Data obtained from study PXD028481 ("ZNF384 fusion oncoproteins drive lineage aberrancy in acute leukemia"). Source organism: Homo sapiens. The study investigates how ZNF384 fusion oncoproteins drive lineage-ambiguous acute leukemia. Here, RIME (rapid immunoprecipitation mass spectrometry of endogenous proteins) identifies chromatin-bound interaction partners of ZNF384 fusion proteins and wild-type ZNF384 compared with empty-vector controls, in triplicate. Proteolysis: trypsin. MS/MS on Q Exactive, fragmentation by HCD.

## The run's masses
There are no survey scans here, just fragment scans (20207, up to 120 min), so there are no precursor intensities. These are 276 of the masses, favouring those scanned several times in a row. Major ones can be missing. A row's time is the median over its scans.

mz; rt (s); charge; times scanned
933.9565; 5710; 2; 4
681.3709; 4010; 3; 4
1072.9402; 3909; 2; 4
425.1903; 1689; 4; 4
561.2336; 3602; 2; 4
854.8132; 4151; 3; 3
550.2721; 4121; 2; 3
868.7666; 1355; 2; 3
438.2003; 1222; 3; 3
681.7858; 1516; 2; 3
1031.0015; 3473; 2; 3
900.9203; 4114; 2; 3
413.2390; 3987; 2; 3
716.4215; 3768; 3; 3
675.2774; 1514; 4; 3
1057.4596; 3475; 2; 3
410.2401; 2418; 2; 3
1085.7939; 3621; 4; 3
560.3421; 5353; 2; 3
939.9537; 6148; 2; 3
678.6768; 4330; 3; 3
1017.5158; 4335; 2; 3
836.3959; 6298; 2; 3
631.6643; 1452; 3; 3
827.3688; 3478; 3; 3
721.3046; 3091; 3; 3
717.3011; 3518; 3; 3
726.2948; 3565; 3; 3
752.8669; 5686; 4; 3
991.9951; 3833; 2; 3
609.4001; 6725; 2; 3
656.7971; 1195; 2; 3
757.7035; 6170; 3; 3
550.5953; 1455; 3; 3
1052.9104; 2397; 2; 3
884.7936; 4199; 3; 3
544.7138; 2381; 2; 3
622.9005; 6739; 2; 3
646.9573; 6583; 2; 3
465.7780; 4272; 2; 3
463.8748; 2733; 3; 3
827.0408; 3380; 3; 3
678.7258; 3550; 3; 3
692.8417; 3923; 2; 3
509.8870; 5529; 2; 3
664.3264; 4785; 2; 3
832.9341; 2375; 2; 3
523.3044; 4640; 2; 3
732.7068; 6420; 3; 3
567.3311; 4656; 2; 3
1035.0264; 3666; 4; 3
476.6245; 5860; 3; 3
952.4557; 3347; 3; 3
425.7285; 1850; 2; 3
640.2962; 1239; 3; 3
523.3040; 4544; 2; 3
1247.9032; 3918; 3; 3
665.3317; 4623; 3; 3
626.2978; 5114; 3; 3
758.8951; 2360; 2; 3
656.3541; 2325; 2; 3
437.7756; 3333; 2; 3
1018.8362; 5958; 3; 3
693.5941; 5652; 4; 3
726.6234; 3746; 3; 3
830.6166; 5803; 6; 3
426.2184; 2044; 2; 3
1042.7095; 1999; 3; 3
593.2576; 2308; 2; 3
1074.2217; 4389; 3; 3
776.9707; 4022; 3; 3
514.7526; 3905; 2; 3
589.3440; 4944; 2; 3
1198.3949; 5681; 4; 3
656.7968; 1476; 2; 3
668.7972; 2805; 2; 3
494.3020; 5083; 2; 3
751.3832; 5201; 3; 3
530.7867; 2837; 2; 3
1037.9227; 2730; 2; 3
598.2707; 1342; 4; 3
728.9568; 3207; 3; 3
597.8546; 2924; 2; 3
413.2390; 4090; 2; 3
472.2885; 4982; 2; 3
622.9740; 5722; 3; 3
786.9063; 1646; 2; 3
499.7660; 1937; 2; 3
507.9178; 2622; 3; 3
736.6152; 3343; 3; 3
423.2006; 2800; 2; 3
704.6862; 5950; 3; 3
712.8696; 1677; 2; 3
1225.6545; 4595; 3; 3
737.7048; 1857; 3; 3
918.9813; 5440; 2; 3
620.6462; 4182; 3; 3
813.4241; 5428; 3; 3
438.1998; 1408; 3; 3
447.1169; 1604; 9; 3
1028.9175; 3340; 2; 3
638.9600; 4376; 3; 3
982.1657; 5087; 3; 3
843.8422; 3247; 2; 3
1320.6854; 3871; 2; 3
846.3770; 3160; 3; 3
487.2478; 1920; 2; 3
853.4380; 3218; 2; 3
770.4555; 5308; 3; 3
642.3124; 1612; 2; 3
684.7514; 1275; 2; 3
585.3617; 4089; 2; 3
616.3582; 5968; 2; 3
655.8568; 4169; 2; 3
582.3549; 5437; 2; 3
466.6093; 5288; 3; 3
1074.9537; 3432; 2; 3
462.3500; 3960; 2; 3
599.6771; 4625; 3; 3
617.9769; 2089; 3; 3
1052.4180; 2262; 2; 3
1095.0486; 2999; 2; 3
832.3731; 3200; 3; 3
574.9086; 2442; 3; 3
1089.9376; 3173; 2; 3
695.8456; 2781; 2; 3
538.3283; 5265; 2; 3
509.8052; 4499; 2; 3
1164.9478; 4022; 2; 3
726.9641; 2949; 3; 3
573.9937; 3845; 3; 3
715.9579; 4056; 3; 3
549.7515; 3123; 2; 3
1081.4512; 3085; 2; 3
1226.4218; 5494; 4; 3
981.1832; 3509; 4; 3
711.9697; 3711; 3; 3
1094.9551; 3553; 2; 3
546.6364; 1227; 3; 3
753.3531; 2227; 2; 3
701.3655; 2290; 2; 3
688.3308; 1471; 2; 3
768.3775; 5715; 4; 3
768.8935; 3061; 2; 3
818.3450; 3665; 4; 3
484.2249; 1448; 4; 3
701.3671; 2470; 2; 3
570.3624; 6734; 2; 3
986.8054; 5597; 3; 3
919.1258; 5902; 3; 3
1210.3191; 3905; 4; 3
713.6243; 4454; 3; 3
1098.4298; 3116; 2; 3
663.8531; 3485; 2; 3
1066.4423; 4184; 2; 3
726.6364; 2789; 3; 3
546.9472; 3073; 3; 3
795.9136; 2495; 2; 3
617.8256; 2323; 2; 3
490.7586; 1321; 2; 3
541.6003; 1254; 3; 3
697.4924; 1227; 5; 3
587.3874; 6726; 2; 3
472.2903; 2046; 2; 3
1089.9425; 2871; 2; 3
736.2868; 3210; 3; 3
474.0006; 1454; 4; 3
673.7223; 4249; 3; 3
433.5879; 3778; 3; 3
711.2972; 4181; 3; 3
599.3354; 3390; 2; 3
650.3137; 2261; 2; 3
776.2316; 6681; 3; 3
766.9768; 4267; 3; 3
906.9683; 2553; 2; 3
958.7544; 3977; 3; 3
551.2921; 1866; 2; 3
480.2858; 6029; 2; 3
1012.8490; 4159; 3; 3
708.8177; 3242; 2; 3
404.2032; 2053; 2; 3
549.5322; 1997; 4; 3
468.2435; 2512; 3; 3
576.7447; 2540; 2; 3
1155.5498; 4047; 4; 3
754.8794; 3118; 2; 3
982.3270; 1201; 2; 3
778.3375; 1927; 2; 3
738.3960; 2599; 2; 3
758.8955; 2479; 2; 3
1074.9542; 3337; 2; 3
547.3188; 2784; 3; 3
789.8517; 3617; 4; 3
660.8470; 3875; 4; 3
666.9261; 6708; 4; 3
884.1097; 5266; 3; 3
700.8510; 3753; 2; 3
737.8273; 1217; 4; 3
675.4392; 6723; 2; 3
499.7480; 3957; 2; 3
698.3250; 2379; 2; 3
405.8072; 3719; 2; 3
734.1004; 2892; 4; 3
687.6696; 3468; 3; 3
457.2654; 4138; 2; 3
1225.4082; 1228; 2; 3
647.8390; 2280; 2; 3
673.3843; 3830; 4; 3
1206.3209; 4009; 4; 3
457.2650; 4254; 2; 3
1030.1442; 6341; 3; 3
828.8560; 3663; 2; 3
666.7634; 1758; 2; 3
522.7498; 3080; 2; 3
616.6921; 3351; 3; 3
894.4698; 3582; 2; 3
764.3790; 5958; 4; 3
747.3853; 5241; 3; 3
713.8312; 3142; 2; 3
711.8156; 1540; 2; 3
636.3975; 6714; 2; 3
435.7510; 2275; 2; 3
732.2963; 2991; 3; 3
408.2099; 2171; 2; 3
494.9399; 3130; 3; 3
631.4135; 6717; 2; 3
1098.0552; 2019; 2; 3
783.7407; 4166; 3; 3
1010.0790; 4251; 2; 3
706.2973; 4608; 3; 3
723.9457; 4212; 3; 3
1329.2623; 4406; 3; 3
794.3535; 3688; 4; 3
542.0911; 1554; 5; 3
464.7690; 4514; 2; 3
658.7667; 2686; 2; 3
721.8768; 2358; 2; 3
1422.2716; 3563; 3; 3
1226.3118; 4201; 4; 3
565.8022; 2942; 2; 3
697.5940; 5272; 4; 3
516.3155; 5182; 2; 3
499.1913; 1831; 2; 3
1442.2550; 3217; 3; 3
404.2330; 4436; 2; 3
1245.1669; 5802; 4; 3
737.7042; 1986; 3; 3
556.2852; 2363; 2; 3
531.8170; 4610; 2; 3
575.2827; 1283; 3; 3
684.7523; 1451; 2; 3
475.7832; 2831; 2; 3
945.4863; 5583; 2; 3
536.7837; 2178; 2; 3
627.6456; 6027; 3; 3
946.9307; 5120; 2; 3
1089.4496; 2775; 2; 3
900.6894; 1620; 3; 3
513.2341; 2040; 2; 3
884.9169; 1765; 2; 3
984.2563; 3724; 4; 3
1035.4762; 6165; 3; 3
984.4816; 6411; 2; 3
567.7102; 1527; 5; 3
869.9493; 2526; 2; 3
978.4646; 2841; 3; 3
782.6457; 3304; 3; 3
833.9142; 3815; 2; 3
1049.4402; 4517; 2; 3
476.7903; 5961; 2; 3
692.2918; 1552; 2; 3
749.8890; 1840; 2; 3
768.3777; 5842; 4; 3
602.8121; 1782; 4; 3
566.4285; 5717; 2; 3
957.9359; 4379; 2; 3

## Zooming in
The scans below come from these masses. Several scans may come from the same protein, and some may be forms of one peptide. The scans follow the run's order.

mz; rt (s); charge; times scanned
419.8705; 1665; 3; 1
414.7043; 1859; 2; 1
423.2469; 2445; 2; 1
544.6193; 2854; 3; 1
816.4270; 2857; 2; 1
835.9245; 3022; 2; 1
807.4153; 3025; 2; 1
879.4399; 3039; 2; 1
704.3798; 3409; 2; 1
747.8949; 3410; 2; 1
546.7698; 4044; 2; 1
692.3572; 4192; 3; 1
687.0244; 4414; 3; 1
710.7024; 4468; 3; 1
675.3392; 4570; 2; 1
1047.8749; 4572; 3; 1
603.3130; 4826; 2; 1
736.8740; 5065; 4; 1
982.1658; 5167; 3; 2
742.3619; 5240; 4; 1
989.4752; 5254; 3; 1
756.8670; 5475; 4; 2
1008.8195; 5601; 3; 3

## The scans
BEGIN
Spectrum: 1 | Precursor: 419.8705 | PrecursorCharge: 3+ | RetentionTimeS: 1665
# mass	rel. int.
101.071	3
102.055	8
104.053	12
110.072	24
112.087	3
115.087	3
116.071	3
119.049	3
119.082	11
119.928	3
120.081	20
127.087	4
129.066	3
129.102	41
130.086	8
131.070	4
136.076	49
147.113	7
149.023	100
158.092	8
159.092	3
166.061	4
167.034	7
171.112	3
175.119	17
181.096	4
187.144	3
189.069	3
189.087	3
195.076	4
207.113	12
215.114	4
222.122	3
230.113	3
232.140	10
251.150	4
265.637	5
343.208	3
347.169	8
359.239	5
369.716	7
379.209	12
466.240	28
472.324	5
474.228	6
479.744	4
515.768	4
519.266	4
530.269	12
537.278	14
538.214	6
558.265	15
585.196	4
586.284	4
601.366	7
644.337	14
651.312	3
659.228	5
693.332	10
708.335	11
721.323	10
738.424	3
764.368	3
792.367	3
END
Match: SGERGAYASFGR - 99%
What each peak is: Imm-E (102.055), Imm-R-NH3 (112.087), Imm-F (120.081), Imm-Y (136.076), y1-NH3 (158.092), y1 (175.119), y2-NH3 (215.114), y2 (232.140), y3 (379.209), y4 (466.240), y5-H2O (519.266), a6 (530.269), y5 (537.278), b6 (558.265), a7 (693.332), b7 (721.323), a8 (764.368), b8 (792.367)
Probably mixed in: TKYEHELALR [z=3] - y3 (359.239), y4 (472.324), y5 (601.366), y6 (738.424)

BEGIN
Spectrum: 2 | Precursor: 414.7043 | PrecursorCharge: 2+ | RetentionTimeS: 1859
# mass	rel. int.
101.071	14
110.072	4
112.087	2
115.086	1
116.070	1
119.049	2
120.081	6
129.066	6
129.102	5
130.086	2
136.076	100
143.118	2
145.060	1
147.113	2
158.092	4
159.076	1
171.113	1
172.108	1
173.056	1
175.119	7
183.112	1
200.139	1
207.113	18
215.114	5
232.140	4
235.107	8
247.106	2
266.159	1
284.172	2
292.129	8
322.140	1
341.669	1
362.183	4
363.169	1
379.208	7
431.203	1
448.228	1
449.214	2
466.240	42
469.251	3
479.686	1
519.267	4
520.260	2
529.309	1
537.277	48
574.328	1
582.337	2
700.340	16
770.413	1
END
Compared with scan 1, this peptide measures about 429.20 Da lighter. Shared peaks include scan 1's y1, y2, y3, y4 and y5. Shifted by that mass: scan 1's b6 to 129.066 (b2 here), b7 to 292.129 (b3 here), b8 to 363.169 (b4 here).
Match: GAYASFGR - 99%
What each peak is: a2 (101.071), Imm-R-NH3 (112.087), Imm-F (120.081), b2 (129.066), Imm-Y (136.076), y1-NH3 (158.092), int(AS) (159.076), y1 (175.119), int(AY-CO) (207.113), y2-NH3 (215.114), y2 (232.140), int(AY) (235.107), b3 (292.129), int(YAS) (322.140), y6-H2O^2+ (341.669), y3-NH3 (362.183), b4 (363.169), y3 (379.208), y4-H2O (448.228), y4-NH3 (449.214), y4 (466.240), y5-H2O (519.267), y5 (537.277), y6 (700.340)

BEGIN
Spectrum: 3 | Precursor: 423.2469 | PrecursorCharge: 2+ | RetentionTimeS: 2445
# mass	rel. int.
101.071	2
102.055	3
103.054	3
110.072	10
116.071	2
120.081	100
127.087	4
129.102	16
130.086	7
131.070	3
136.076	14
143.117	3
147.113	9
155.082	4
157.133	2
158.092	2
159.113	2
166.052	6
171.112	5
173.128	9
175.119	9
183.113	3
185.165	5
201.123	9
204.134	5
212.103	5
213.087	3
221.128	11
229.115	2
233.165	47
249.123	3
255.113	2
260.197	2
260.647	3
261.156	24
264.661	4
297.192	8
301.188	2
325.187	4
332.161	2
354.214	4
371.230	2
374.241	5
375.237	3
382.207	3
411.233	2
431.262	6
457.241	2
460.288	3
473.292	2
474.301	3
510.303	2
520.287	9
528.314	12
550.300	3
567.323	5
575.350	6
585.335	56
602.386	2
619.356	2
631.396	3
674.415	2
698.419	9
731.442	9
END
Match: FLGPGLGGK - 99%
What each peak is: Imm-F (120.081), int(GP-CO) (127.087), y1-H2O (129.102), y1-NH3 (130.086), int(LG-CO) (143.117), y1 (147.113), int(GP) (155.082), int(LG) (171.112), y2 (204.134), int(GPG) (212.103), a2 (233.165), b2 (261.156), y6^2+ (264.661), int(LGPG) (325.187), y4 (374.241), int(PGLGG) (382.207), y5 (431.262), y6 (528.314), b6-H2O (567.323), b6 (585.335), y8 (698.419)

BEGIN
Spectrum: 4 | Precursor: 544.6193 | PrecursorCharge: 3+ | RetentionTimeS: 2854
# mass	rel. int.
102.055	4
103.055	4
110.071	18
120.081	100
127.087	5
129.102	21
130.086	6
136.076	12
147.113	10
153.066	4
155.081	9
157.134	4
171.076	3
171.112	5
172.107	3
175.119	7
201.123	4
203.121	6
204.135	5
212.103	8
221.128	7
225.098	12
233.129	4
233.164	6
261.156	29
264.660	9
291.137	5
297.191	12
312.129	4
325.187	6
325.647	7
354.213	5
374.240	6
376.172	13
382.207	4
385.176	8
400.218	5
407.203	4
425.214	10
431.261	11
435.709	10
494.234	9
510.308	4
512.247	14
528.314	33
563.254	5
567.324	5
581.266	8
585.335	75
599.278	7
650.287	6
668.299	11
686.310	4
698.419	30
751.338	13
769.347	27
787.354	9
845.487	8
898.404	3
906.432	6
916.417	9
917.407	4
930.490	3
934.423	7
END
Relative to scan 3, the neutral mass is about 786.36 Da heavier. The peaks in common include that scan's y1, y2, y4, y5, y6, y6^2+ and y8.
Match: HSSLSSSTFLGPGLGGK - 99%
What each peak is: Imm-H (110.071), Imm-F (120.081), int(GP-CO) (127.087), y1-H2O (129.102), y1-NH3 (130.086), y1 (147.113), int(GP) (155.081), int(LG) (171.112), int(SL) (201.123), y2 (204.135), int(GPG) (212.103), b2 (225.098), y3 (261.156), y6^2+ (264.660), b6-H2O^2+ (291.137), b3 (312.129), int(LGPG) (325.187), y4 (374.240), int(PGLGG) (382.207), b8-H2O^2+ (385.176), b4-H2O (407.203), b4 (425.214), y5 (431.261), b5-H2O (494.234), b5 (512.247), y6 (528.314), b6-H2O (581.266), y7 (585.335), b6 (599.278), b7-H2O (668.299), b7 (686.310), y8 (698.419), b8-H2O (769.347), b8 (787.354), y9 (845.487), a9 (906.432), b9-H2O (916.417), b9 (934.423)

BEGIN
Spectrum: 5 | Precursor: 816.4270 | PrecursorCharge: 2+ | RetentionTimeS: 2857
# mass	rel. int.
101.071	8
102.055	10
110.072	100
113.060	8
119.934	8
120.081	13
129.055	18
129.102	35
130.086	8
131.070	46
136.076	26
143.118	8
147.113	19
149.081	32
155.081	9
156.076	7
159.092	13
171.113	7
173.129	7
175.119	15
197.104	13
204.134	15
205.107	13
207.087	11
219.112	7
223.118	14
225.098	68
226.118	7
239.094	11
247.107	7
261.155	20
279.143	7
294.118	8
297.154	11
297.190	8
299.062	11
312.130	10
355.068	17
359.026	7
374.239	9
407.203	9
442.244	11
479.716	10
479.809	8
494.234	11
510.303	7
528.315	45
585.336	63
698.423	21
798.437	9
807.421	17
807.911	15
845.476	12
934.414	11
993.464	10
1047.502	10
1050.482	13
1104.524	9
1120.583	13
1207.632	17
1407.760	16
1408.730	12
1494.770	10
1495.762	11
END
Same neutral mass as scan 4, at another charge and at about the same time. The peaks in common include scan 4's y1, y2, y3, y4, y6, y7, y8 and y9.
Match: HSSLSSSTFLGPGLGGK - 99%
What each peak is: Imm-H (110.072), Imm-F (120.081), y1-H2O (129.102), y1-NH3 (130.086), int(LG-CO) (143.118), y1 (147.113), int(GP) (155.081), int(LG) (171.113), a2 (197.104), y2 (204.134), b2-H2O (207.087), b2 (225.098), y3 (261.155), b3-H2O (294.118), b3 (312.130), y4 (374.239), b4-H2O (407.203), b5-H2O (494.234), y6 (528.315), y7 (585.336), y8 (698.423), precursor-H2O^2+ (807.421), precursor-NH3^2+ (807.911), y9 (845.476), b9 (934.414), b10 (1047.502), b11 (1104.524), y12 (1120.583), y13 (1207.632), y15 (1407.760), y16 (1494.770), y16 isotope (1495.762)

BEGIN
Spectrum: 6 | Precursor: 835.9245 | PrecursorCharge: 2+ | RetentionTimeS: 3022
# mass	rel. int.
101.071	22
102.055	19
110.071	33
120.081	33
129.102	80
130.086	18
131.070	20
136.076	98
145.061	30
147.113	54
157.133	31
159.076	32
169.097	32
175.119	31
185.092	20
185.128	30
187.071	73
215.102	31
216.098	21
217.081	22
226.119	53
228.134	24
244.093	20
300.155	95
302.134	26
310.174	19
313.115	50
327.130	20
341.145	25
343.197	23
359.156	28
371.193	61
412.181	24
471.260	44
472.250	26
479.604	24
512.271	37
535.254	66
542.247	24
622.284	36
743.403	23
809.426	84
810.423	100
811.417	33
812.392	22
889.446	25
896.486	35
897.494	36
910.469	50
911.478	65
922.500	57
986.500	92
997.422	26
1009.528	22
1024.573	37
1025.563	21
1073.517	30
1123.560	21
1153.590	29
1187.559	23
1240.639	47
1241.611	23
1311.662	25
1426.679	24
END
Match: GELALNSPGPLSPSGM[+15.9949]K - 95%
What each peak is: Imm-E (102.055), y1-H2O (129.102), y1-NH3 (130.086), y1 (147.113), a2 (159.076), b2 (187.071), b3 (300.155), a4 (343.197), b4 (371.193), y5 (535.254), y6 (622.284), y9 (889.446), y10-CH4SO (922.500), y10 (986.500), y11-CH4SO (1009.528), y11 (1073.517), y12 (1187.559)

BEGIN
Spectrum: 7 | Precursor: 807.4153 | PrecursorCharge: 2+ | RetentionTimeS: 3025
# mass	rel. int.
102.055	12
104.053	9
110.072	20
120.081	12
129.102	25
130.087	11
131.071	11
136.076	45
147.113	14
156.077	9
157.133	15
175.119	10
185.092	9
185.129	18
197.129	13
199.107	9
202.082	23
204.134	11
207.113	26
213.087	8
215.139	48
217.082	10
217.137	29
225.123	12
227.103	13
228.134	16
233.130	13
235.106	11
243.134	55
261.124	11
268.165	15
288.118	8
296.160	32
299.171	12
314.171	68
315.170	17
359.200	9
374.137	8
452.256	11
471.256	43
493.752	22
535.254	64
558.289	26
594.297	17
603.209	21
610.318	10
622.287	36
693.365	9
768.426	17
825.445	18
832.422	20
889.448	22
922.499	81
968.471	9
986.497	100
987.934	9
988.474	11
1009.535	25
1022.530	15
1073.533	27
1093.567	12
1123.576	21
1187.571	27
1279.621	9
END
Compared with scan 6, the neutral mass is about 57.02 Da lighter. Recurring here: scan 6's y1, y5, y6, y9, y10, y11 and y12. Shifted by that mass: that scan's b3 to 243.134 (b2 here), b4 to 314.171 (b3 here).
Match: ELALNSPGPLSPSGM[+15.9949]K - 95%
What each peak is: a1 (102.055), Imm-M (104.053), y1-H2O (129.102), y1-NH3 (130.087), y1 (147.113), int(LA-CO) (157.133), int(SP) (185.092), int(LA) (185.129), int(NS) (202.082), a2 (215.139), b2-H2O (225.123), int(LN) (228.134), b2 (243.134), int(GPL) (268.165), b3-H2O (296.160), int(ALN) (299.171), b3 (314.171), y5-CH4SO (471.256), y10^2+ (493.752), y5 (535.254), y6-CH4SO (558.289), b6-H2O (610.318), y6 (622.287), y8-CH4SO (768.426), y9-CH4SO (825.445), y8 (832.422), y9 (889.448), y10-CH4SO (922.499), y10 (986.497), y11-CH4SO (1009.535), y11 (1073.533), y12-CH4SO (1123.576), y12 (1187.571)

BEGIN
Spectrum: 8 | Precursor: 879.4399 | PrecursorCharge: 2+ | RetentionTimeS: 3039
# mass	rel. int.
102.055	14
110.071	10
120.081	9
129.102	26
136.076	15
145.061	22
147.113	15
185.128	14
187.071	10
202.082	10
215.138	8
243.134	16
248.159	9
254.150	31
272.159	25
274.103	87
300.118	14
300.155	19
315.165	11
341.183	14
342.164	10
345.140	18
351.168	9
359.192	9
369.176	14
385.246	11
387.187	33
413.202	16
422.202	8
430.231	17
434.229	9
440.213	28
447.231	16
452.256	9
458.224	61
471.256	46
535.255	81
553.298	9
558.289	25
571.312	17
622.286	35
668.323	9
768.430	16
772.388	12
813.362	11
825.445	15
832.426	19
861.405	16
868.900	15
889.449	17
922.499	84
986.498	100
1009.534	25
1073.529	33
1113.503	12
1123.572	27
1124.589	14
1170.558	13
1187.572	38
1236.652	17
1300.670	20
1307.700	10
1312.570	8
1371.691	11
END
Compared with scan 6, the neutral mass is about 87.03 Da heavier. Recurring here: scan 6's y1, y5, y6, y9, y10, y11 and y12. Moved by the same mass: scan 6's b2 to 274.103 (b3 here), b3 to 387.187 (b4 here), b4 to 458.224 (b5 here).
Match: SGELALNSPGPLSPSGM[+15.9949]K - 98%
What each peak is: Imm-E (102.055), y1-H2O (129.102), b2 (145.061), y1 (147.113), int(LA) (185.128), int(GE) (187.071), int(NS) (202.082), int(EL-CO) (215.138), int(EL) (243.134), b3 (274.103), int(GEL) (300.155), int(LNS) (315.165), y3 (351.168), a4 (359.192), b4-H2O (369.176), b4 (387.187), a5 (430.231), b5-H2O (440.213), b5 (458.224), y5-CH4SO (471.256), y5 (535.255), b6-H2O (553.298), y6-CH4SO (558.289), b6 (571.312), y6 (622.286), b7-NH3 (668.323), y8-CH4SO (768.430), b8 (772.388), y9-CH4SO (825.445), y8 (832.426), y9 (889.449), y10-CH4SO (922.499), y10 (986.498), y11-CH4SO (1009.534), y11 (1073.529), y12-CH4SO (1123.572), y12 (1187.572), y13-CH4SO (1236.652), y14-CH4SO (1307.700), y14 (1371.691)

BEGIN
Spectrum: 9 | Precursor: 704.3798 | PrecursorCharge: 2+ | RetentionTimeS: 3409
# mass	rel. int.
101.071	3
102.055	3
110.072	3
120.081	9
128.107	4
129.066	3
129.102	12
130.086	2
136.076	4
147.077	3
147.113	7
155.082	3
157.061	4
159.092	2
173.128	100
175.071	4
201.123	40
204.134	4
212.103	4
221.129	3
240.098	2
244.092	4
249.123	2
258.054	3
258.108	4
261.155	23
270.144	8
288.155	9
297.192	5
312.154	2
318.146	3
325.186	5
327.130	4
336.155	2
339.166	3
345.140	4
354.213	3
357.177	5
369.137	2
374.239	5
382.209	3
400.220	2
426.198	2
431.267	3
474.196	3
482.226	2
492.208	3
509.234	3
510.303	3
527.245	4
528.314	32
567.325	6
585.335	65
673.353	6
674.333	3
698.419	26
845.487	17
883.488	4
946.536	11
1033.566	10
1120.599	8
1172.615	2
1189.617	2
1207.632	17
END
Relative to scan 4, this peptide measures about 224.09 Da lighter. Shared peaks include scan 4's y1, y2, y3, y4, y6, y7, y8 and y9. Moved by the same mass: that scan's b4 to 201.123 (b2 here), b5 to 288.155 (b3 here).
Match: SLSSSTFLGPGLGGK - 99%
What each peak is: Imm-F (120.081), y1-H2O (129.102), y1-NH3 (130.086), int(SS-CO) (147.077), y1 (147.113), int(GP) (155.082), int(SS-H2O) (157.061), a2 (173.128), int(SS) (175.071), b2 (201.123), y2 (204.134), int(GPG) (212.103), int(TF-CO) (221.129), int(TF) (249.123), y3 (261.155), b3-H2O (270.144), b3 (288.155), int(STF-H2O) (318.146), int(LGPG) (325.186), int(STF) (336.155), b4-H2O (357.177), y4 (374.239), int(PGLGG) (382.209), y6 (528.314), y7 (585.335), y8 (698.419), y9 (845.487), y10 (946.536), y11 (1033.566), y12 (1120.599), y13-H2O (1189.617), y13 (1207.632)

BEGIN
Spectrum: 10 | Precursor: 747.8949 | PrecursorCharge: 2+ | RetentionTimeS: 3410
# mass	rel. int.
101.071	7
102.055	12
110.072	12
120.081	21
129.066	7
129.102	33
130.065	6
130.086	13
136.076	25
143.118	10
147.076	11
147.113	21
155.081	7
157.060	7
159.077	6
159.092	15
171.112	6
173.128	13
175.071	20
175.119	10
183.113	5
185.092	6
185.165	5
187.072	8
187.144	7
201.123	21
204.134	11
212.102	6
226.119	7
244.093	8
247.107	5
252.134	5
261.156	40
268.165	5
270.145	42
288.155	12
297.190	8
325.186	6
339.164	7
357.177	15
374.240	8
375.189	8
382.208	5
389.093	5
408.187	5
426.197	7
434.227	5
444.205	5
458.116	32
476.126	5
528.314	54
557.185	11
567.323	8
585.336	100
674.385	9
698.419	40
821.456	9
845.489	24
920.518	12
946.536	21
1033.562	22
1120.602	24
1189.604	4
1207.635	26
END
Against scan 9, the neutral mass is about 87.03 Da heavier. The peaks in common include scan 9's y6, y7, y8, y9, y10, y11, y12 and y13. Moved by the same mass: that scan's b2 to 288.155 (b3 here), b3 to 375.189 (b4 here).
Match: SSLSSSTFLGPGLGGK - 99%
What each peak is: Imm-F (120.081), y1-H2O (129.102), y1-NH3 (130.086), int(LG-CO) (143.118), a2 (147.076), y1 (147.113), int(GP) (155.081), b2-H2O (157.060), int(LG) (171.112), int(SL-CO) (173.128), b2 (175.071), int(SL-H2O) (183.113), int(SL) (201.123), y2 (204.134), int(GPG) (212.102), y3 (261.156), int(LGP) (268.165), b3-H2O (270.145), b3 (288.155), int(LGPG) (325.186), b4-H2O (357.177), y4 (374.240), b4 (375.189), int(PGLGG) (382.208), b5-H2O (444.205), y6 (528.314), y7 (585.336), y8 (698.419), y9 (845.489), y10 (946.536), y11 (1033.562), y12 (1120.602), y13 (1207.635)

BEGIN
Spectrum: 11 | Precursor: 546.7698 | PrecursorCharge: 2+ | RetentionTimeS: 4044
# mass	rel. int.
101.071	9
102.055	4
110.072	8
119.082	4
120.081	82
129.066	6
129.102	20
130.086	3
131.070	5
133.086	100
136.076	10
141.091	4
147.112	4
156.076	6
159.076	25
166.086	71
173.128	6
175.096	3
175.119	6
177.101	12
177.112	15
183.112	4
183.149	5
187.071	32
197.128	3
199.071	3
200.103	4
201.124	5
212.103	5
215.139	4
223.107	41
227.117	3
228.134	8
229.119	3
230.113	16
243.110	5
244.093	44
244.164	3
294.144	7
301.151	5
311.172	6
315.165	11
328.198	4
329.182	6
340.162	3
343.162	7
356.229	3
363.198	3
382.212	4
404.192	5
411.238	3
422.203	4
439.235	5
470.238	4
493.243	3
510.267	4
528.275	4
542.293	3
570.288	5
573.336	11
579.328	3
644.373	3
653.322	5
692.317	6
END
Match: DAGVGGLTQAGF - 99%
What each peak is: Imm-Q (101.071), Imm-F (120.081), int(AG) (129.066), a2 (159.076), y1 (166.086), b2 (187.071), int(LT-H2O) (197.128), int(QA) (200.103), int(TQ-H2O) (212.103), int(LT) (215.139), y2 (223.107), int(AGV) (228.134), int(TQ) (230.113), b3 (244.093), y3 (294.144), int(TQA) (301.151), a4 (315.165), int(GGLT) (329.182), b4 (343.162), y4-H2O (404.192), y4 (422.203), a7 (542.293), b7 (570.288), b8-H2O (653.322)

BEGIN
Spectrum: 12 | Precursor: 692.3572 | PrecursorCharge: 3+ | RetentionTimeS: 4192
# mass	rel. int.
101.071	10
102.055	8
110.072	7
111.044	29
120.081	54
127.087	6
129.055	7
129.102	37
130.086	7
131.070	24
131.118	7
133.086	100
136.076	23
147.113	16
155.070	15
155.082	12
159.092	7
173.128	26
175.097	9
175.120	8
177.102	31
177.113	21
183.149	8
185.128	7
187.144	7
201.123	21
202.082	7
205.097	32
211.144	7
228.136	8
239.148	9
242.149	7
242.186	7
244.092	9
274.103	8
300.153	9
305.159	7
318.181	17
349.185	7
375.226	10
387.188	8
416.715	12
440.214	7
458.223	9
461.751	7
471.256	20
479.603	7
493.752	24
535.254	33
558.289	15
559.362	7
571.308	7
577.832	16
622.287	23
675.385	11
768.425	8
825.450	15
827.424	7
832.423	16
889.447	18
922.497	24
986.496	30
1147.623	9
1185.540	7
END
Compared with scan 8, the neutral mass is about 317.18 Da heavier. The peaks in common include scan 8's y1, y5, y6, y8, y9 and y10.
Match: GFLSGELALNSPGPLSPSGM[+15.9949]K - 85%
What each peak is: Imm-E (102.055), Imm-F (120.081), y1-H2O (129.102), y1-NH3 (130.086), y1 (147.113), a2 (177.102), b2 (205.097), int(SGE) (274.103), int(GEL) (300.153), b3 (318.181), int(LSGE) (387.188), y8^2+ (416.715), y10-CH4SO^2+ (461.751), y5-CH4SO (471.256), y10^2+ (493.752), y5 (535.254), y6-CH4SO (558.289), y6 (622.287), y8-CH4SO (768.425), y9-CH4SO (825.450), y8 (832.423), y9 (889.447), y10-CH4SO (922.497), y10 (986.496)

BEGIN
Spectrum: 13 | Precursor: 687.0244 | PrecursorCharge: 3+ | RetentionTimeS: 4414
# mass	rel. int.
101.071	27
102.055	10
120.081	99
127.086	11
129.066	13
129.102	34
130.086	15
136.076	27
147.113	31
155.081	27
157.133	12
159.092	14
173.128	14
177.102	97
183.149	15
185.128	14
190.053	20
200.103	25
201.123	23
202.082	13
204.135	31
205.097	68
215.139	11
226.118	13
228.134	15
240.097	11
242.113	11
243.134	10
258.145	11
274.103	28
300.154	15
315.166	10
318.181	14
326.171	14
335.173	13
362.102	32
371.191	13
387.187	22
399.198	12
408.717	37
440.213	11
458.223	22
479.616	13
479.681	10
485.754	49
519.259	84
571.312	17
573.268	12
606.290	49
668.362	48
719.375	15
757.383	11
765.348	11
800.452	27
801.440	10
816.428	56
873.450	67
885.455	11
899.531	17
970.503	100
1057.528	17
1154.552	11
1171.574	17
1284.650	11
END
Against scan 12, the neutral mass is about 16.00 Da lighter. Shared peaks include that scan's b2, b3 and y1. Shifted by that mass, divided by the ion's charge: scan 12's y5 to 519.259, y6 to 606.290, y8 to 816.428, y8^2+ to 408.717, y9 to 873.450.
Match: GFLSGELALNSPGPLSPSGMK - 99%
What each peak is: Imm-E (102.055), Imm-F (120.081), int(PG-CO) (127.086), y1-H2O (129.102), y1-NH3 (130.086), y1 (147.113), int(PG) (155.081), int(LA-CO) (157.133), int(LS-CO) (173.128), a2 (177.102), int(LA) (185.128), int(LS) (201.123), int(NS) (202.082), b2 (205.097), int(EL-CO) (215.139), int(LN) (228.134), int(SPG) (242.113), int(EL) (243.134), int(LSG) (258.145), int(SGE) (274.103), int(GEL) (300.154), int(LNS) (315.166), b3 (318.181), y3 (335.173), int(GELA) (371.191), int(LSGE) (387.187), y8^2+ (408.717), y10^2+ (485.754), y5 (519.259), b6-H2O (573.268), y6 (606.290), y7 (719.375), b8-H2O (757.383), y8 (816.428), y9 (873.450), y10 (970.503), y11 (1057.528), y12-NH3 (1154.552), y12 (1171.574), y13 (1284.650)

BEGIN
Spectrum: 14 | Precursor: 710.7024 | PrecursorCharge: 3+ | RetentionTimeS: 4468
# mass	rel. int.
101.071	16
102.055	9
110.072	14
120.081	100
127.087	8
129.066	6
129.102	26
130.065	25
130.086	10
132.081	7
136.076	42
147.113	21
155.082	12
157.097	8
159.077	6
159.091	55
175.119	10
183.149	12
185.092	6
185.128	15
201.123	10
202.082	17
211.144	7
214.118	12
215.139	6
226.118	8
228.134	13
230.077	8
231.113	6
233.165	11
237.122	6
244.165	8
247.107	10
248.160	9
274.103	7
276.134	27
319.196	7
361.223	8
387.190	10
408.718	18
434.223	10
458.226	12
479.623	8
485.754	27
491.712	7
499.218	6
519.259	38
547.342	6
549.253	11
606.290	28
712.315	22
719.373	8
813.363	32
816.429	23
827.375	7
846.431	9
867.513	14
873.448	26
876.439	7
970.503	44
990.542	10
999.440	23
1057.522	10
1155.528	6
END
Against scan 13, this peptide measures about 71.03 Da heavier. The peaks in common include that scan's y5, y6, y7, y8, y8^2+, y9, y10 and y10^2+. Shifted by that mass: that scan's b2 to 276.134 (b3 here).
Match: AGFLSGELALNSPGPLSPSGMK - 99%
What each peak is: a2 (101.071), Imm-E (102.055), Imm-F (120.081), int(PG-CO) (127.087), b2 (129.066), y1-H2O (129.102), y1-NH3 (130.086), y1 (147.113), int(PG) (155.082), int(SP-CO) (157.097), int(PL-CO) (183.149), int(SP) (185.092), int(LA) (185.128), int(LS) (201.123), int(NS) (202.082), int(PL) (211.144), int(LN) (228.134), int(SGE) (274.103), b3 (276.134), y8^2+ (408.718), y10^2+ (485.754), y5 (519.259), y6 (606.290), y7 (719.373), y8 (816.429), b9 (846.431), y9 (873.448), y10 (970.503)

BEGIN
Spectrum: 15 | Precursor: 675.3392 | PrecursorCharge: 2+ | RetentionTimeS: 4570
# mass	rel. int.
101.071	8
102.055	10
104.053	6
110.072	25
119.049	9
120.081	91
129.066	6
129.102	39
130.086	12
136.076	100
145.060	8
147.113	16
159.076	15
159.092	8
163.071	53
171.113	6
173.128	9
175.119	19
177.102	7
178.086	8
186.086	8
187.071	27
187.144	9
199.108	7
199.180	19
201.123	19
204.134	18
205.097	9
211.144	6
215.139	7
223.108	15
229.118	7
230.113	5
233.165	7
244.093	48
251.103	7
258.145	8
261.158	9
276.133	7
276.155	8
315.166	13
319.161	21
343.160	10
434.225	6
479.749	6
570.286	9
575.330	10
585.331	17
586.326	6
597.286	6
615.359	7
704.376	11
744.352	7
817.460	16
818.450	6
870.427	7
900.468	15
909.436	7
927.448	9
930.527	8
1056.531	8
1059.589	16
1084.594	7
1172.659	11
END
Compared with scan 11, the neutral mass is about 257.14 Da heavier. Shared peaks include scan 11's b2, b3, b4 and b7.
Match: DAGVGGLTQAGFLSG - 99%
What each peak is: Imm-Q (101.071), Imm-F (120.081), y2-H2O (145.060), a2 (159.076), y2 (163.071), b2 (187.071), b3 (244.093), y3-H2O (258.145), int(AGF) (276.133), y3 (276.155), a4 (315.166), b4 (343.160), b7 (570.286), b10 (870.427), b11-H2O (909.436), b11 (927.448)

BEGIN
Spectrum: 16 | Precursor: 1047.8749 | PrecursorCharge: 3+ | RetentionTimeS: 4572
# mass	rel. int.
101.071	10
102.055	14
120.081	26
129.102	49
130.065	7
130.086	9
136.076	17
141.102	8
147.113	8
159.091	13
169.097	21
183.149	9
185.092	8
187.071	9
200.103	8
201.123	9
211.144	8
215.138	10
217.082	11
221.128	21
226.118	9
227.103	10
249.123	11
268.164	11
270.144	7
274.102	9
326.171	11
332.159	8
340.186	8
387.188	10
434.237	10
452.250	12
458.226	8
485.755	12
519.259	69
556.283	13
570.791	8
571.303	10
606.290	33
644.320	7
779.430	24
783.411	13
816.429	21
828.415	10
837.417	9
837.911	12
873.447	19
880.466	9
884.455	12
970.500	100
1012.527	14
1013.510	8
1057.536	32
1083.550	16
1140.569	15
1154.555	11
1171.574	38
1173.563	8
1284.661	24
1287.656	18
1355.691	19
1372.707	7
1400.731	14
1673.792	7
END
Compared with scan 14, this peptide measures about 1011.52 Da heavier. The peaks in common include scan 14's y1, y5, y6, y8, y9, y10 and y10^2+. Moved by the same mass: scan 14's b2 to 1140.569 (b13 here), b3 to 1287.656 (b14 here).
Match: GRDAGVGGLTQAGFLSGELALNSPGPLSPSGMK - 99%
What each peak is: Imm-Q (101.071), Imm-E (102.055), Imm-F (120.081), y1-H2O (129.102), y1-NH3 (130.086), y1 (147.113), int(PL-CO) (183.149), int(SP) (185.092), int(DA) (187.071), int(QA) (200.103), int(LS) (201.123), int(PL) (211.144), int(LT) (215.138), int(GPL) (268.164), int(SGE) (274.102), int(LSGE) (387.188), int(PGPLS) (452.250), y10^2+ (485.755), y5 (519.259), b6 (556.283), b13^2+ (570.791), y6 (606.290), b14^2+ (644.320), b9 (783.411), y8 (816.429), b18-H2O^2+ (828.415), b18^2+ (837.417), b18^2+ isotope (837.911), y9 (873.447), b10 (884.455), y10 (970.500), b11 (1012.527), y11 (1057.536), b12 (1083.550), b13 (1140.569), y12-NH3 (1154.555), y12 (1171.574), y13 (1284.661), b14 (1287.656), y14 (1355.691), b15 (1400.731)

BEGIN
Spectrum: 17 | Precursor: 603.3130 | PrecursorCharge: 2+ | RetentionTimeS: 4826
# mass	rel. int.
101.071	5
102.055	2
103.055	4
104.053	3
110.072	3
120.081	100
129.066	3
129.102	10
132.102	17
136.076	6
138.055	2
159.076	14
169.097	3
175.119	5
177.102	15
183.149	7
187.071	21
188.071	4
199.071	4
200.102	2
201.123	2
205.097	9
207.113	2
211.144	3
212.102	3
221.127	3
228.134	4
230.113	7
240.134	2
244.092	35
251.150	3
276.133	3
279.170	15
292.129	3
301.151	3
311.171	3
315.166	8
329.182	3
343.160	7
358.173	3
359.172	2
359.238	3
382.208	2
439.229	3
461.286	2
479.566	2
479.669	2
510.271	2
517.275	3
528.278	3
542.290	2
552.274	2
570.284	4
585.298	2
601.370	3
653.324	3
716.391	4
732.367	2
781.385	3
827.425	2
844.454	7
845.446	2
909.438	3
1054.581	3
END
Compared with scan 11, the neutral mass is about 113.09 Da heavier. Recurring here: scan 11's b2, b3, b4 and b7. Shifted by that mass: scan 11's y1 to 279.170 (y2 here).
Match: DAGVGGLTQAGFL - 99%
What each peak is: Imm-Q (101.071), Imm-F (120.081), int(AG) (129.066), y1 (132.102), a2 (159.076), int(GF-CO) (177.102), b2 (187.071), int(QA) (200.102), int(GF) (205.097), int(TQ-H2O) (212.102), int(AGV) (228.134), int(TQ) (230.113), b3 (244.092), int(AGF) (276.133), y2 (279.170), int(TQA) (301.151), a4 (315.166), int(GGLT) (329.182), b4 (343.160), int(TQAG) (358.173), a7 (542.290), b7-H2O (552.274), b7 (570.284), b8-H2O (653.324), b9-H2O (781.385), y9-H2O (845.446), b11-H2O (909.438)

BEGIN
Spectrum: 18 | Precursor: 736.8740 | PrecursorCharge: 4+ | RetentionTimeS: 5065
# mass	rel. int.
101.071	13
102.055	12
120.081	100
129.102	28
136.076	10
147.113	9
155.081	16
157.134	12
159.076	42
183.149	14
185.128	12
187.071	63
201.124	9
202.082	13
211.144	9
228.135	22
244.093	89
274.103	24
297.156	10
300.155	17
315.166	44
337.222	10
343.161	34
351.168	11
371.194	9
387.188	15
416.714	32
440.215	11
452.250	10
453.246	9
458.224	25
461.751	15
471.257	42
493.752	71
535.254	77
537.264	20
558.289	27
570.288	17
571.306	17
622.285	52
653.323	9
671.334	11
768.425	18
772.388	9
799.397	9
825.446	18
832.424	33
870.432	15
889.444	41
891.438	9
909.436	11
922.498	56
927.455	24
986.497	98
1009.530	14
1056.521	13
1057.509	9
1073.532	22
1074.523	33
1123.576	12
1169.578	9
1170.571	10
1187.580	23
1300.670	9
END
Relative to scan 12, this peptide measures about 869.42 Da heavier. Shared peaks include scan 12's y1, y5, y6, y8, y8^2+, y9, y10 and y10^2+. Shifted by that mass: scan 12's b2 to 1074.523 (b12 here).
Match: DAGVGGLTQAGFLSGELALNSPGPLSPSGM[+15.9949]K - 99%
What each peak is: Imm-Q (101.071), Imm-E (102.055), Imm-F (120.081), y1-H2O (129.102), y1 (147.113), int(PG) (155.081), int(LA-CO) (157.134), a2 (159.076), int(PL-CO) (183.149), int(LA) (185.128), b2 (187.071), int(LS) (201.124), int(NS) (202.082), int(PL) (211.144), int(LN) (228.135), b3 (244.093), int(SGE) (274.103), int(GEL) (300.155), a4 (315.166), b4 (343.161), y3 (351.168), int(GELA) (371.194), int(LSGE) (387.188), y8^2+ (416.714), int(PGPLS) (452.250), y10-CH4SO^2+ (461.751), y5-CH4SO (471.257), y10^2+ (493.752), y5 (535.254), y11^2+ (537.264), y6-CH4SO (558.289), b7 (570.288), y6 (622.285), b8-H2O (653.323), b8 (671.334), y8-CH4SO (768.425), b9 (799.397), y9-CH4SO (825.446), y8 (832.424), b10 (870.432), y9 (889.444), b11-H2O (909.436), y10-CH4SO (922.498), b11 (927.455), y10 (986.497), y11-CH4SO (1009.530), b12-H2O (1056.521), y11 (1073.532), b12 (1074.523), y12-CH4SO (1123.576), b13-NH3 (1170.571), y12 (1187.580)

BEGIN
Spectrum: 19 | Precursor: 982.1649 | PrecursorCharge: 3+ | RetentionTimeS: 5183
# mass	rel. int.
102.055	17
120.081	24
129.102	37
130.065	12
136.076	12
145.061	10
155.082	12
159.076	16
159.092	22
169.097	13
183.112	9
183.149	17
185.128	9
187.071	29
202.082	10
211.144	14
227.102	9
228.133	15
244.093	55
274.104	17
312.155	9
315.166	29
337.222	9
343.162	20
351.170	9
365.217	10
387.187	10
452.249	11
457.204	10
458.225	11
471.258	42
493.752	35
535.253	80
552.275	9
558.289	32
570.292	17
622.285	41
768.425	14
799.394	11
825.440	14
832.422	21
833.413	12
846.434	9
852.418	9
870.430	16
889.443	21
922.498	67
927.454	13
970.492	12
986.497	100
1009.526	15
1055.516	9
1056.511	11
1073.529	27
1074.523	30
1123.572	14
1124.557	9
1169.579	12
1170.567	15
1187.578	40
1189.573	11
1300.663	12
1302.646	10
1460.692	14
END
Same neutral mass as scan 18, at another charge, but 2 min later. Recurring here: that scan's y5, y6, y8, y9, y10, y10^2+, y11 and y12.
Match: DAGVGGLTQAGFLSGELALNSPGPLSPSGM[+15.9949]K - 99%
What each peak is: Imm-E (102.055), Imm-F (120.081), y1-H2O (129.102), int(SG) (145.061), int(PG) (155.082), a2 (159.076), int(PL-CO) (183.149), int(LA) (185.128), b2 (187.071), int(NS) (202.082), int(PL) (211.144), int(LN) (228.133), b3 (244.093), int(SGE) (274.104), a4 (315.166), b4 (343.162), y3 (351.170), int(PGPL) (365.217), int(LSGE) (387.187), int(PGPLS) (452.249), b6 (457.204), y5-CH4SO (471.258), y10^2+ (493.752), y5 (535.253), b7-H2O (552.275), y6-CH4SO (558.289), b7 (570.292), y6 (622.285), y8-CH4SO (768.425), b9 (799.394), y8 (832.422), b10-H2O (852.418), b10 (870.430), y9 (889.443), y10-CH4SO (922.498), b11 (927.454), y10 (986.497), y11-CH4SO (1009.526), y11-H2O (1055.516), b12-H2O (1056.511), y11 (1073.529), b12 (1074.523), y12-CH4SO (1123.572), y12 (1187.578), y13 (1300.663), b16 (1460.692)

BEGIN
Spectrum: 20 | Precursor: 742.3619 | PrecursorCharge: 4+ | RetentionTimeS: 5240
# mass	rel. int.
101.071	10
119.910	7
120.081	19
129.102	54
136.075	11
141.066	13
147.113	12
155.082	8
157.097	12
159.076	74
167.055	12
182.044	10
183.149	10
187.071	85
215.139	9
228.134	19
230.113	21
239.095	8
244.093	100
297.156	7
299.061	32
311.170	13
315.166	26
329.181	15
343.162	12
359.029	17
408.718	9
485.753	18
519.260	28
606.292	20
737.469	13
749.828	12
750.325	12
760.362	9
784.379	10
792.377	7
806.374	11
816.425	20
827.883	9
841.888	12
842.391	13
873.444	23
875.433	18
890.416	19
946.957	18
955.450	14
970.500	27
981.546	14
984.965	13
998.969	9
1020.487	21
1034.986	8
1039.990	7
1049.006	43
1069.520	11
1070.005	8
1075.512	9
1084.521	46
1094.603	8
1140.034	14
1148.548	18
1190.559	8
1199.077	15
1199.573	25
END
Relative to scan 19, this peptide measures about 21.95 Da heavier. Shared peaks include that scan's b2, b3 and b4.
Match: DAGVGGLTQAGFLSGELALNSPGPLSPSGMK with a calcium ion in place of two protons (+37.947 Da); the site is not settled - 90%
What each peak is: Imm-Q (101.071), Imm-F (120.081), y1-H2O (129.102), y1 (147.113), int(PG) (155.082), int(GV) (157.097), a2 (159.076), b2 (187.071), int(LT) (215.139), int(LN) (228.134), int(TQ) (230.113), b3 (244.093), a4 (315.166), int(GGLT) (329.181), b4 (343.162), y8^2+ (408.718), y10^2+ (485.753), y5 (519.260), y6 (606.292), y8 (816.425), y9 (873.444), y18^2+ (890.416), y19^2+ (946.957), y10 (970.500), y20^2+ (1020.487), y21-H2O^2+ (1039.990), y21^2+ (1049.006), y22-H2O^2+ (1075.512), y22^2+ (1084.521), y23-NH3^2+ (1140.034), y23^2+ (1148.548), y24-NH3^2+ (1190.559), y24^2+ (1199.077), y24^2+ isotope (1199.573)

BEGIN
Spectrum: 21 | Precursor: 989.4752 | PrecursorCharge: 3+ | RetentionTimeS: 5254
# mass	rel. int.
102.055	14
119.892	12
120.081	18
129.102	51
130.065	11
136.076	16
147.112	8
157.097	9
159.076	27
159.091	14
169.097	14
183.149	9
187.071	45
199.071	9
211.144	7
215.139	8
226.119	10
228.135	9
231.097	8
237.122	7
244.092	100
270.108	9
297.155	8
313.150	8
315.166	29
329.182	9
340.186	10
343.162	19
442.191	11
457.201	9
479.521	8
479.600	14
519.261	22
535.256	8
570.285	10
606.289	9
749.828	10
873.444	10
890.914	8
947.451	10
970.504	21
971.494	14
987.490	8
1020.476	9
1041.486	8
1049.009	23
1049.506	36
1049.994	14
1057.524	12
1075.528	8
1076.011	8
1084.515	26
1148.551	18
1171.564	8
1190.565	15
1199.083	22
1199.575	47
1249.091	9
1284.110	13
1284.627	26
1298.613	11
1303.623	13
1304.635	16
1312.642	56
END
The same neutral mass as scan 20, in a different charge state and at about the same time. Recurring here: that scan's y6, y9, y10, y20^2+, y21^2+, y22^2+, y23^2+ and y24^2+.
Match: DAGVGGLTQAGFLSGELALNSPGPLSPSGMK with a calcium ion in place of two protons (+37.947 Da) (unlocalised) - 90%
What each peak is: Imm-F (120.081), y1-H2O (129.102), y1 (147.112), int(GV) (157.097), a2 (159.076), int(PL-CO) (183.149), b2 (187.071), int(PL) (211.144), int(LT) (215.139), int(LN) (228.135), b3 (244.092), a4 (315.166), int(GGLT) (329.182), b4 (343.162), b6 (457.201), y5 (519.261), b7 (570.285), y6 (606.289), y9 (873.444), y10 (970.504), y20^2+ (1020.476), y21^2+ (1049.009), y21^2+ isotope (1049.506), y11 (1057.524), y22-H2O^2+ (1075.528), y22-NH3^2+ (1076.011), y22^2+ (1084.515), y23^2+ (1148.551), y12 (1171.564), y24-NH3^2+ (1190.565), y24^2+ (1199.083), y24^2+ isotope (1199.575), y26^2+ (1284.110), y27-H2O^2+ (1303.623), y27^2+ (1312.642)

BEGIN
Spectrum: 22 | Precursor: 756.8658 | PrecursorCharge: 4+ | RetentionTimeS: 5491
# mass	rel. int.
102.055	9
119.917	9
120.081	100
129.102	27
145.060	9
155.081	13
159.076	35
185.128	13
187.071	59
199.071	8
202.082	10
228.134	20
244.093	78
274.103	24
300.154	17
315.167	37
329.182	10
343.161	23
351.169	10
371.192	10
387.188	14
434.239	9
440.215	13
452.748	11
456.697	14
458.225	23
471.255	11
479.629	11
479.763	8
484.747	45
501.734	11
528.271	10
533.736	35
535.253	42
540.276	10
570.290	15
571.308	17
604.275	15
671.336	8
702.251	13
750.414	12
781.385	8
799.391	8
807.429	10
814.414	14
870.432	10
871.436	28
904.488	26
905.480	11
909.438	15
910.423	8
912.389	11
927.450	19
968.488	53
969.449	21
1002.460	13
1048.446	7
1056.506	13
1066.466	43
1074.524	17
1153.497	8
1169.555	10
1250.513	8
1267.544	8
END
Relative to scan 19, this peptide measures about 79.96 Da heavier. Shared peaks include that scan's b4, b7, b9, b10, b11, b12, y3 and y5. Moved by the same mass, divided by the ion's charge: scan 19's y6 to 702.251, y8 to 912.389, y10 to 1066.466, y10^2+ to 533.736, y11 to 1153.497.
Match: DAGVGGLTQAGFLSGELALNSPGPLS[+79.9663]PSGM[+15.9949]K - 99%
What each peak is: Imm-E (102.055), Imm-F (120.081), y1-H2O (129.102), int(SG) (145.060), int(PG) (155.081), a2 (159.076), int(LA) (185.128), b2 (187.071), int(NS) (202.082), int(LN) (228.134), b3 (244.093), int(SGE) (274.103), int(GEL) (300.154), a4 (315.167), int(GGLT) (329.182), b4 (343.161), y3 (351.169), int(GELA) (371.192), int(LSGE) (387.188), y8^2+ (456.697), y5-CH4SO (471.255), y10-H3PO4^2+ (484.747), y10-CH4SO^2+ (501.734), y10^2+ (533.736), y5 (535.253), b7 (570.290), y6-H3PO4 (604.275), b8 (671.336), y6 (702.251), b9-H2O (781.385), b9 (799.391), y8-H3PO4 (814.414), b10 (870.432), y9-H3PO4 (871.436), b11-H2O (909.438), b11-NH3 (910.423), y8 (912.389), b11 (927.450), y10-H3PO4 (968.488), y10-CH4SO (1002.460), y10-H2O (1048.446), b12-H2O (1056.506), y10 (1066.466), b12 (1074.524), y11 (1153.497), y12-H3PO4 (1169.555), y12-NH3 (1250.513), y12 (1267.544)

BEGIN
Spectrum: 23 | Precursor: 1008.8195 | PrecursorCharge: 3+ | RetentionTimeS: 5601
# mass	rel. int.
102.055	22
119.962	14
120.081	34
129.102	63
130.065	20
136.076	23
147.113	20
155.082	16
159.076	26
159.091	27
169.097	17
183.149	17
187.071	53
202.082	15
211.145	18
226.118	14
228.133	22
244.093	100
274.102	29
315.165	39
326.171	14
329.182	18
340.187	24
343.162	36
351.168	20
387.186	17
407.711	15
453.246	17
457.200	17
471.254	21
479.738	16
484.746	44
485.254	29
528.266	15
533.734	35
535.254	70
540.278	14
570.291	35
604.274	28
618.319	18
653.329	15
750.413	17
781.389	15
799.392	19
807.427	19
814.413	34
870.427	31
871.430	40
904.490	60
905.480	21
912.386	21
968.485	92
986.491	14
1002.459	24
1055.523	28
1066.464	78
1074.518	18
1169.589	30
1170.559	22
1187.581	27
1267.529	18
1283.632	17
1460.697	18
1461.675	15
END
Same neutral mass as scan 22, at another charge, but 2 min later. Shared peaks include that scan's b10, b12, y3, y5, y8, y10, y10^2+ and y12.
Match: DAGVGGLTQAGFLSGELALNSPGPLS[+79.9663]PSGM[+15.9949]K - 98%
What each peak is: Imm-E (102.055), Imm-F (120.081), y1-H2O (129.102), y1 (147.113), int(PG) (155.082), a2 (159.076), int(PL-CO) (183.149), b2 (187.071), int(NS) (202.082), int(PL) (211.145), int(LN) (228.133), b3 (244.093), int(SGE) (274.102), a4 (315.165), int(GGLT) (329.182), b4 (343.162), y3 (351.168), int(LSGE) (387.186), y8-H3PO4^2+ (407.711), b6 (457.200), y5-CH4SO (471.254), y10-H3PO4^2+ (484.746), y11-H3PO4^2+ (528.266), y10^2+ (533.734), y5 (535.254), b7 (570.291), y6-H3PO4 (604.274), b8-H2O (653.329), b9-H2O (781.389), b9 (799.392), y8-H3PO4 (814.413), b10 (870.427), y9-H3PO4 (871.430), y8 (912.386), y10-H3PO4 (968.485), y10-CH4SO (1002.459), y11-H3PO4 (1055.523), y10 (1066.464), b12 (1074.518), b13-H2O (1169.589), b13-NH3 (1170.559), y12 (1267.529), b16 (1460.697)

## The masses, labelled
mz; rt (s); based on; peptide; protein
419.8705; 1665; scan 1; SGERGAYASFGR; TCF3
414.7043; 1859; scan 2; GAYASFGR; TCF3
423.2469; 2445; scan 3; FLGPGLGGK; TCF3
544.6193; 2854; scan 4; HSSLSSSTFLGPGLGGK; TCF3
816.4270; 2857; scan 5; HSSLSSSTFLGPGLGGK; TCF3
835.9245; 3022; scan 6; GELALNSPGPLSPSGM[+15.9949]K; TCF3
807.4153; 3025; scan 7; ELALNSPGPLSPSGM[+15.9949]K; TCF3
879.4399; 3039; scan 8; SGELALNSPGPLSPSGM[+15.9949]K; TCF3
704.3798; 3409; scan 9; SLSSSTFLGPGLGGK; TCF3
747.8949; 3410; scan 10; SSLSSSTFLGPGLGGK; TCF3
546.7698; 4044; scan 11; DAGVGGLTQAGF; TCF3
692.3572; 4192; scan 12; GFLSGELALNSPGPLSPSGM[+15.9949]K; TCF3
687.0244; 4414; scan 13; GFLSGELALNSPGPLSPSGMK; TCF3
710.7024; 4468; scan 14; AGFLSGELALNSPGPLSPSGMK; TCF3
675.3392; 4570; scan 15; DAGVGGLTQAGFLSG; TCF3
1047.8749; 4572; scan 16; GRDAGVGGLTQAGFLSGELALNSPGPLSPSGMK; TCF3
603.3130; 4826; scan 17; DAGVGGLTQAGFL; TCF3
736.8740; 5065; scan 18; DAGVGGLTQAGFLSGELALNSPGPLSPSGM[+15.9949]K; TCF3
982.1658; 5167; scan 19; DAGVGGLTQAGFLSGELALNSPGPLSPSGM[+15.9949]K; TCF3
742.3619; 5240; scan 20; DAGVGGLTQAGFLSGELALNSPGPLSPSGMK plus a calcium ion in place of two protons (+37.947 Da), site not determined; TCF3
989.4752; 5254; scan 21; DAGVGGLTQAGFLSGELALNSPGPLSPSGMK with a calcium ion in place of two protons (+37.947 Da) (unlocalised); TCF3
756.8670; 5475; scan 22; DAGVGGLTQAGFLSGELALNSPGPLS[+79.9663]PSGM[+15.9949]K; TCF3
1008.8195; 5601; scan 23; DAGVGGLTQAGFLSGELALNSPGPLS[+79.9663]PSGM[+15.9949]K; TCF3

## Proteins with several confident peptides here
- Scans 1, 2, 3, 4, 5, 6, 7, 8, 9, 10, 11, 12, 13, 14, 15, 16, 17, 18, 19, 20, 21, 22 and 23: 16 peptides of Transcription factor E2-alpha (TCF3, P15923). These scans cover residues 85-144 of its 654 residues.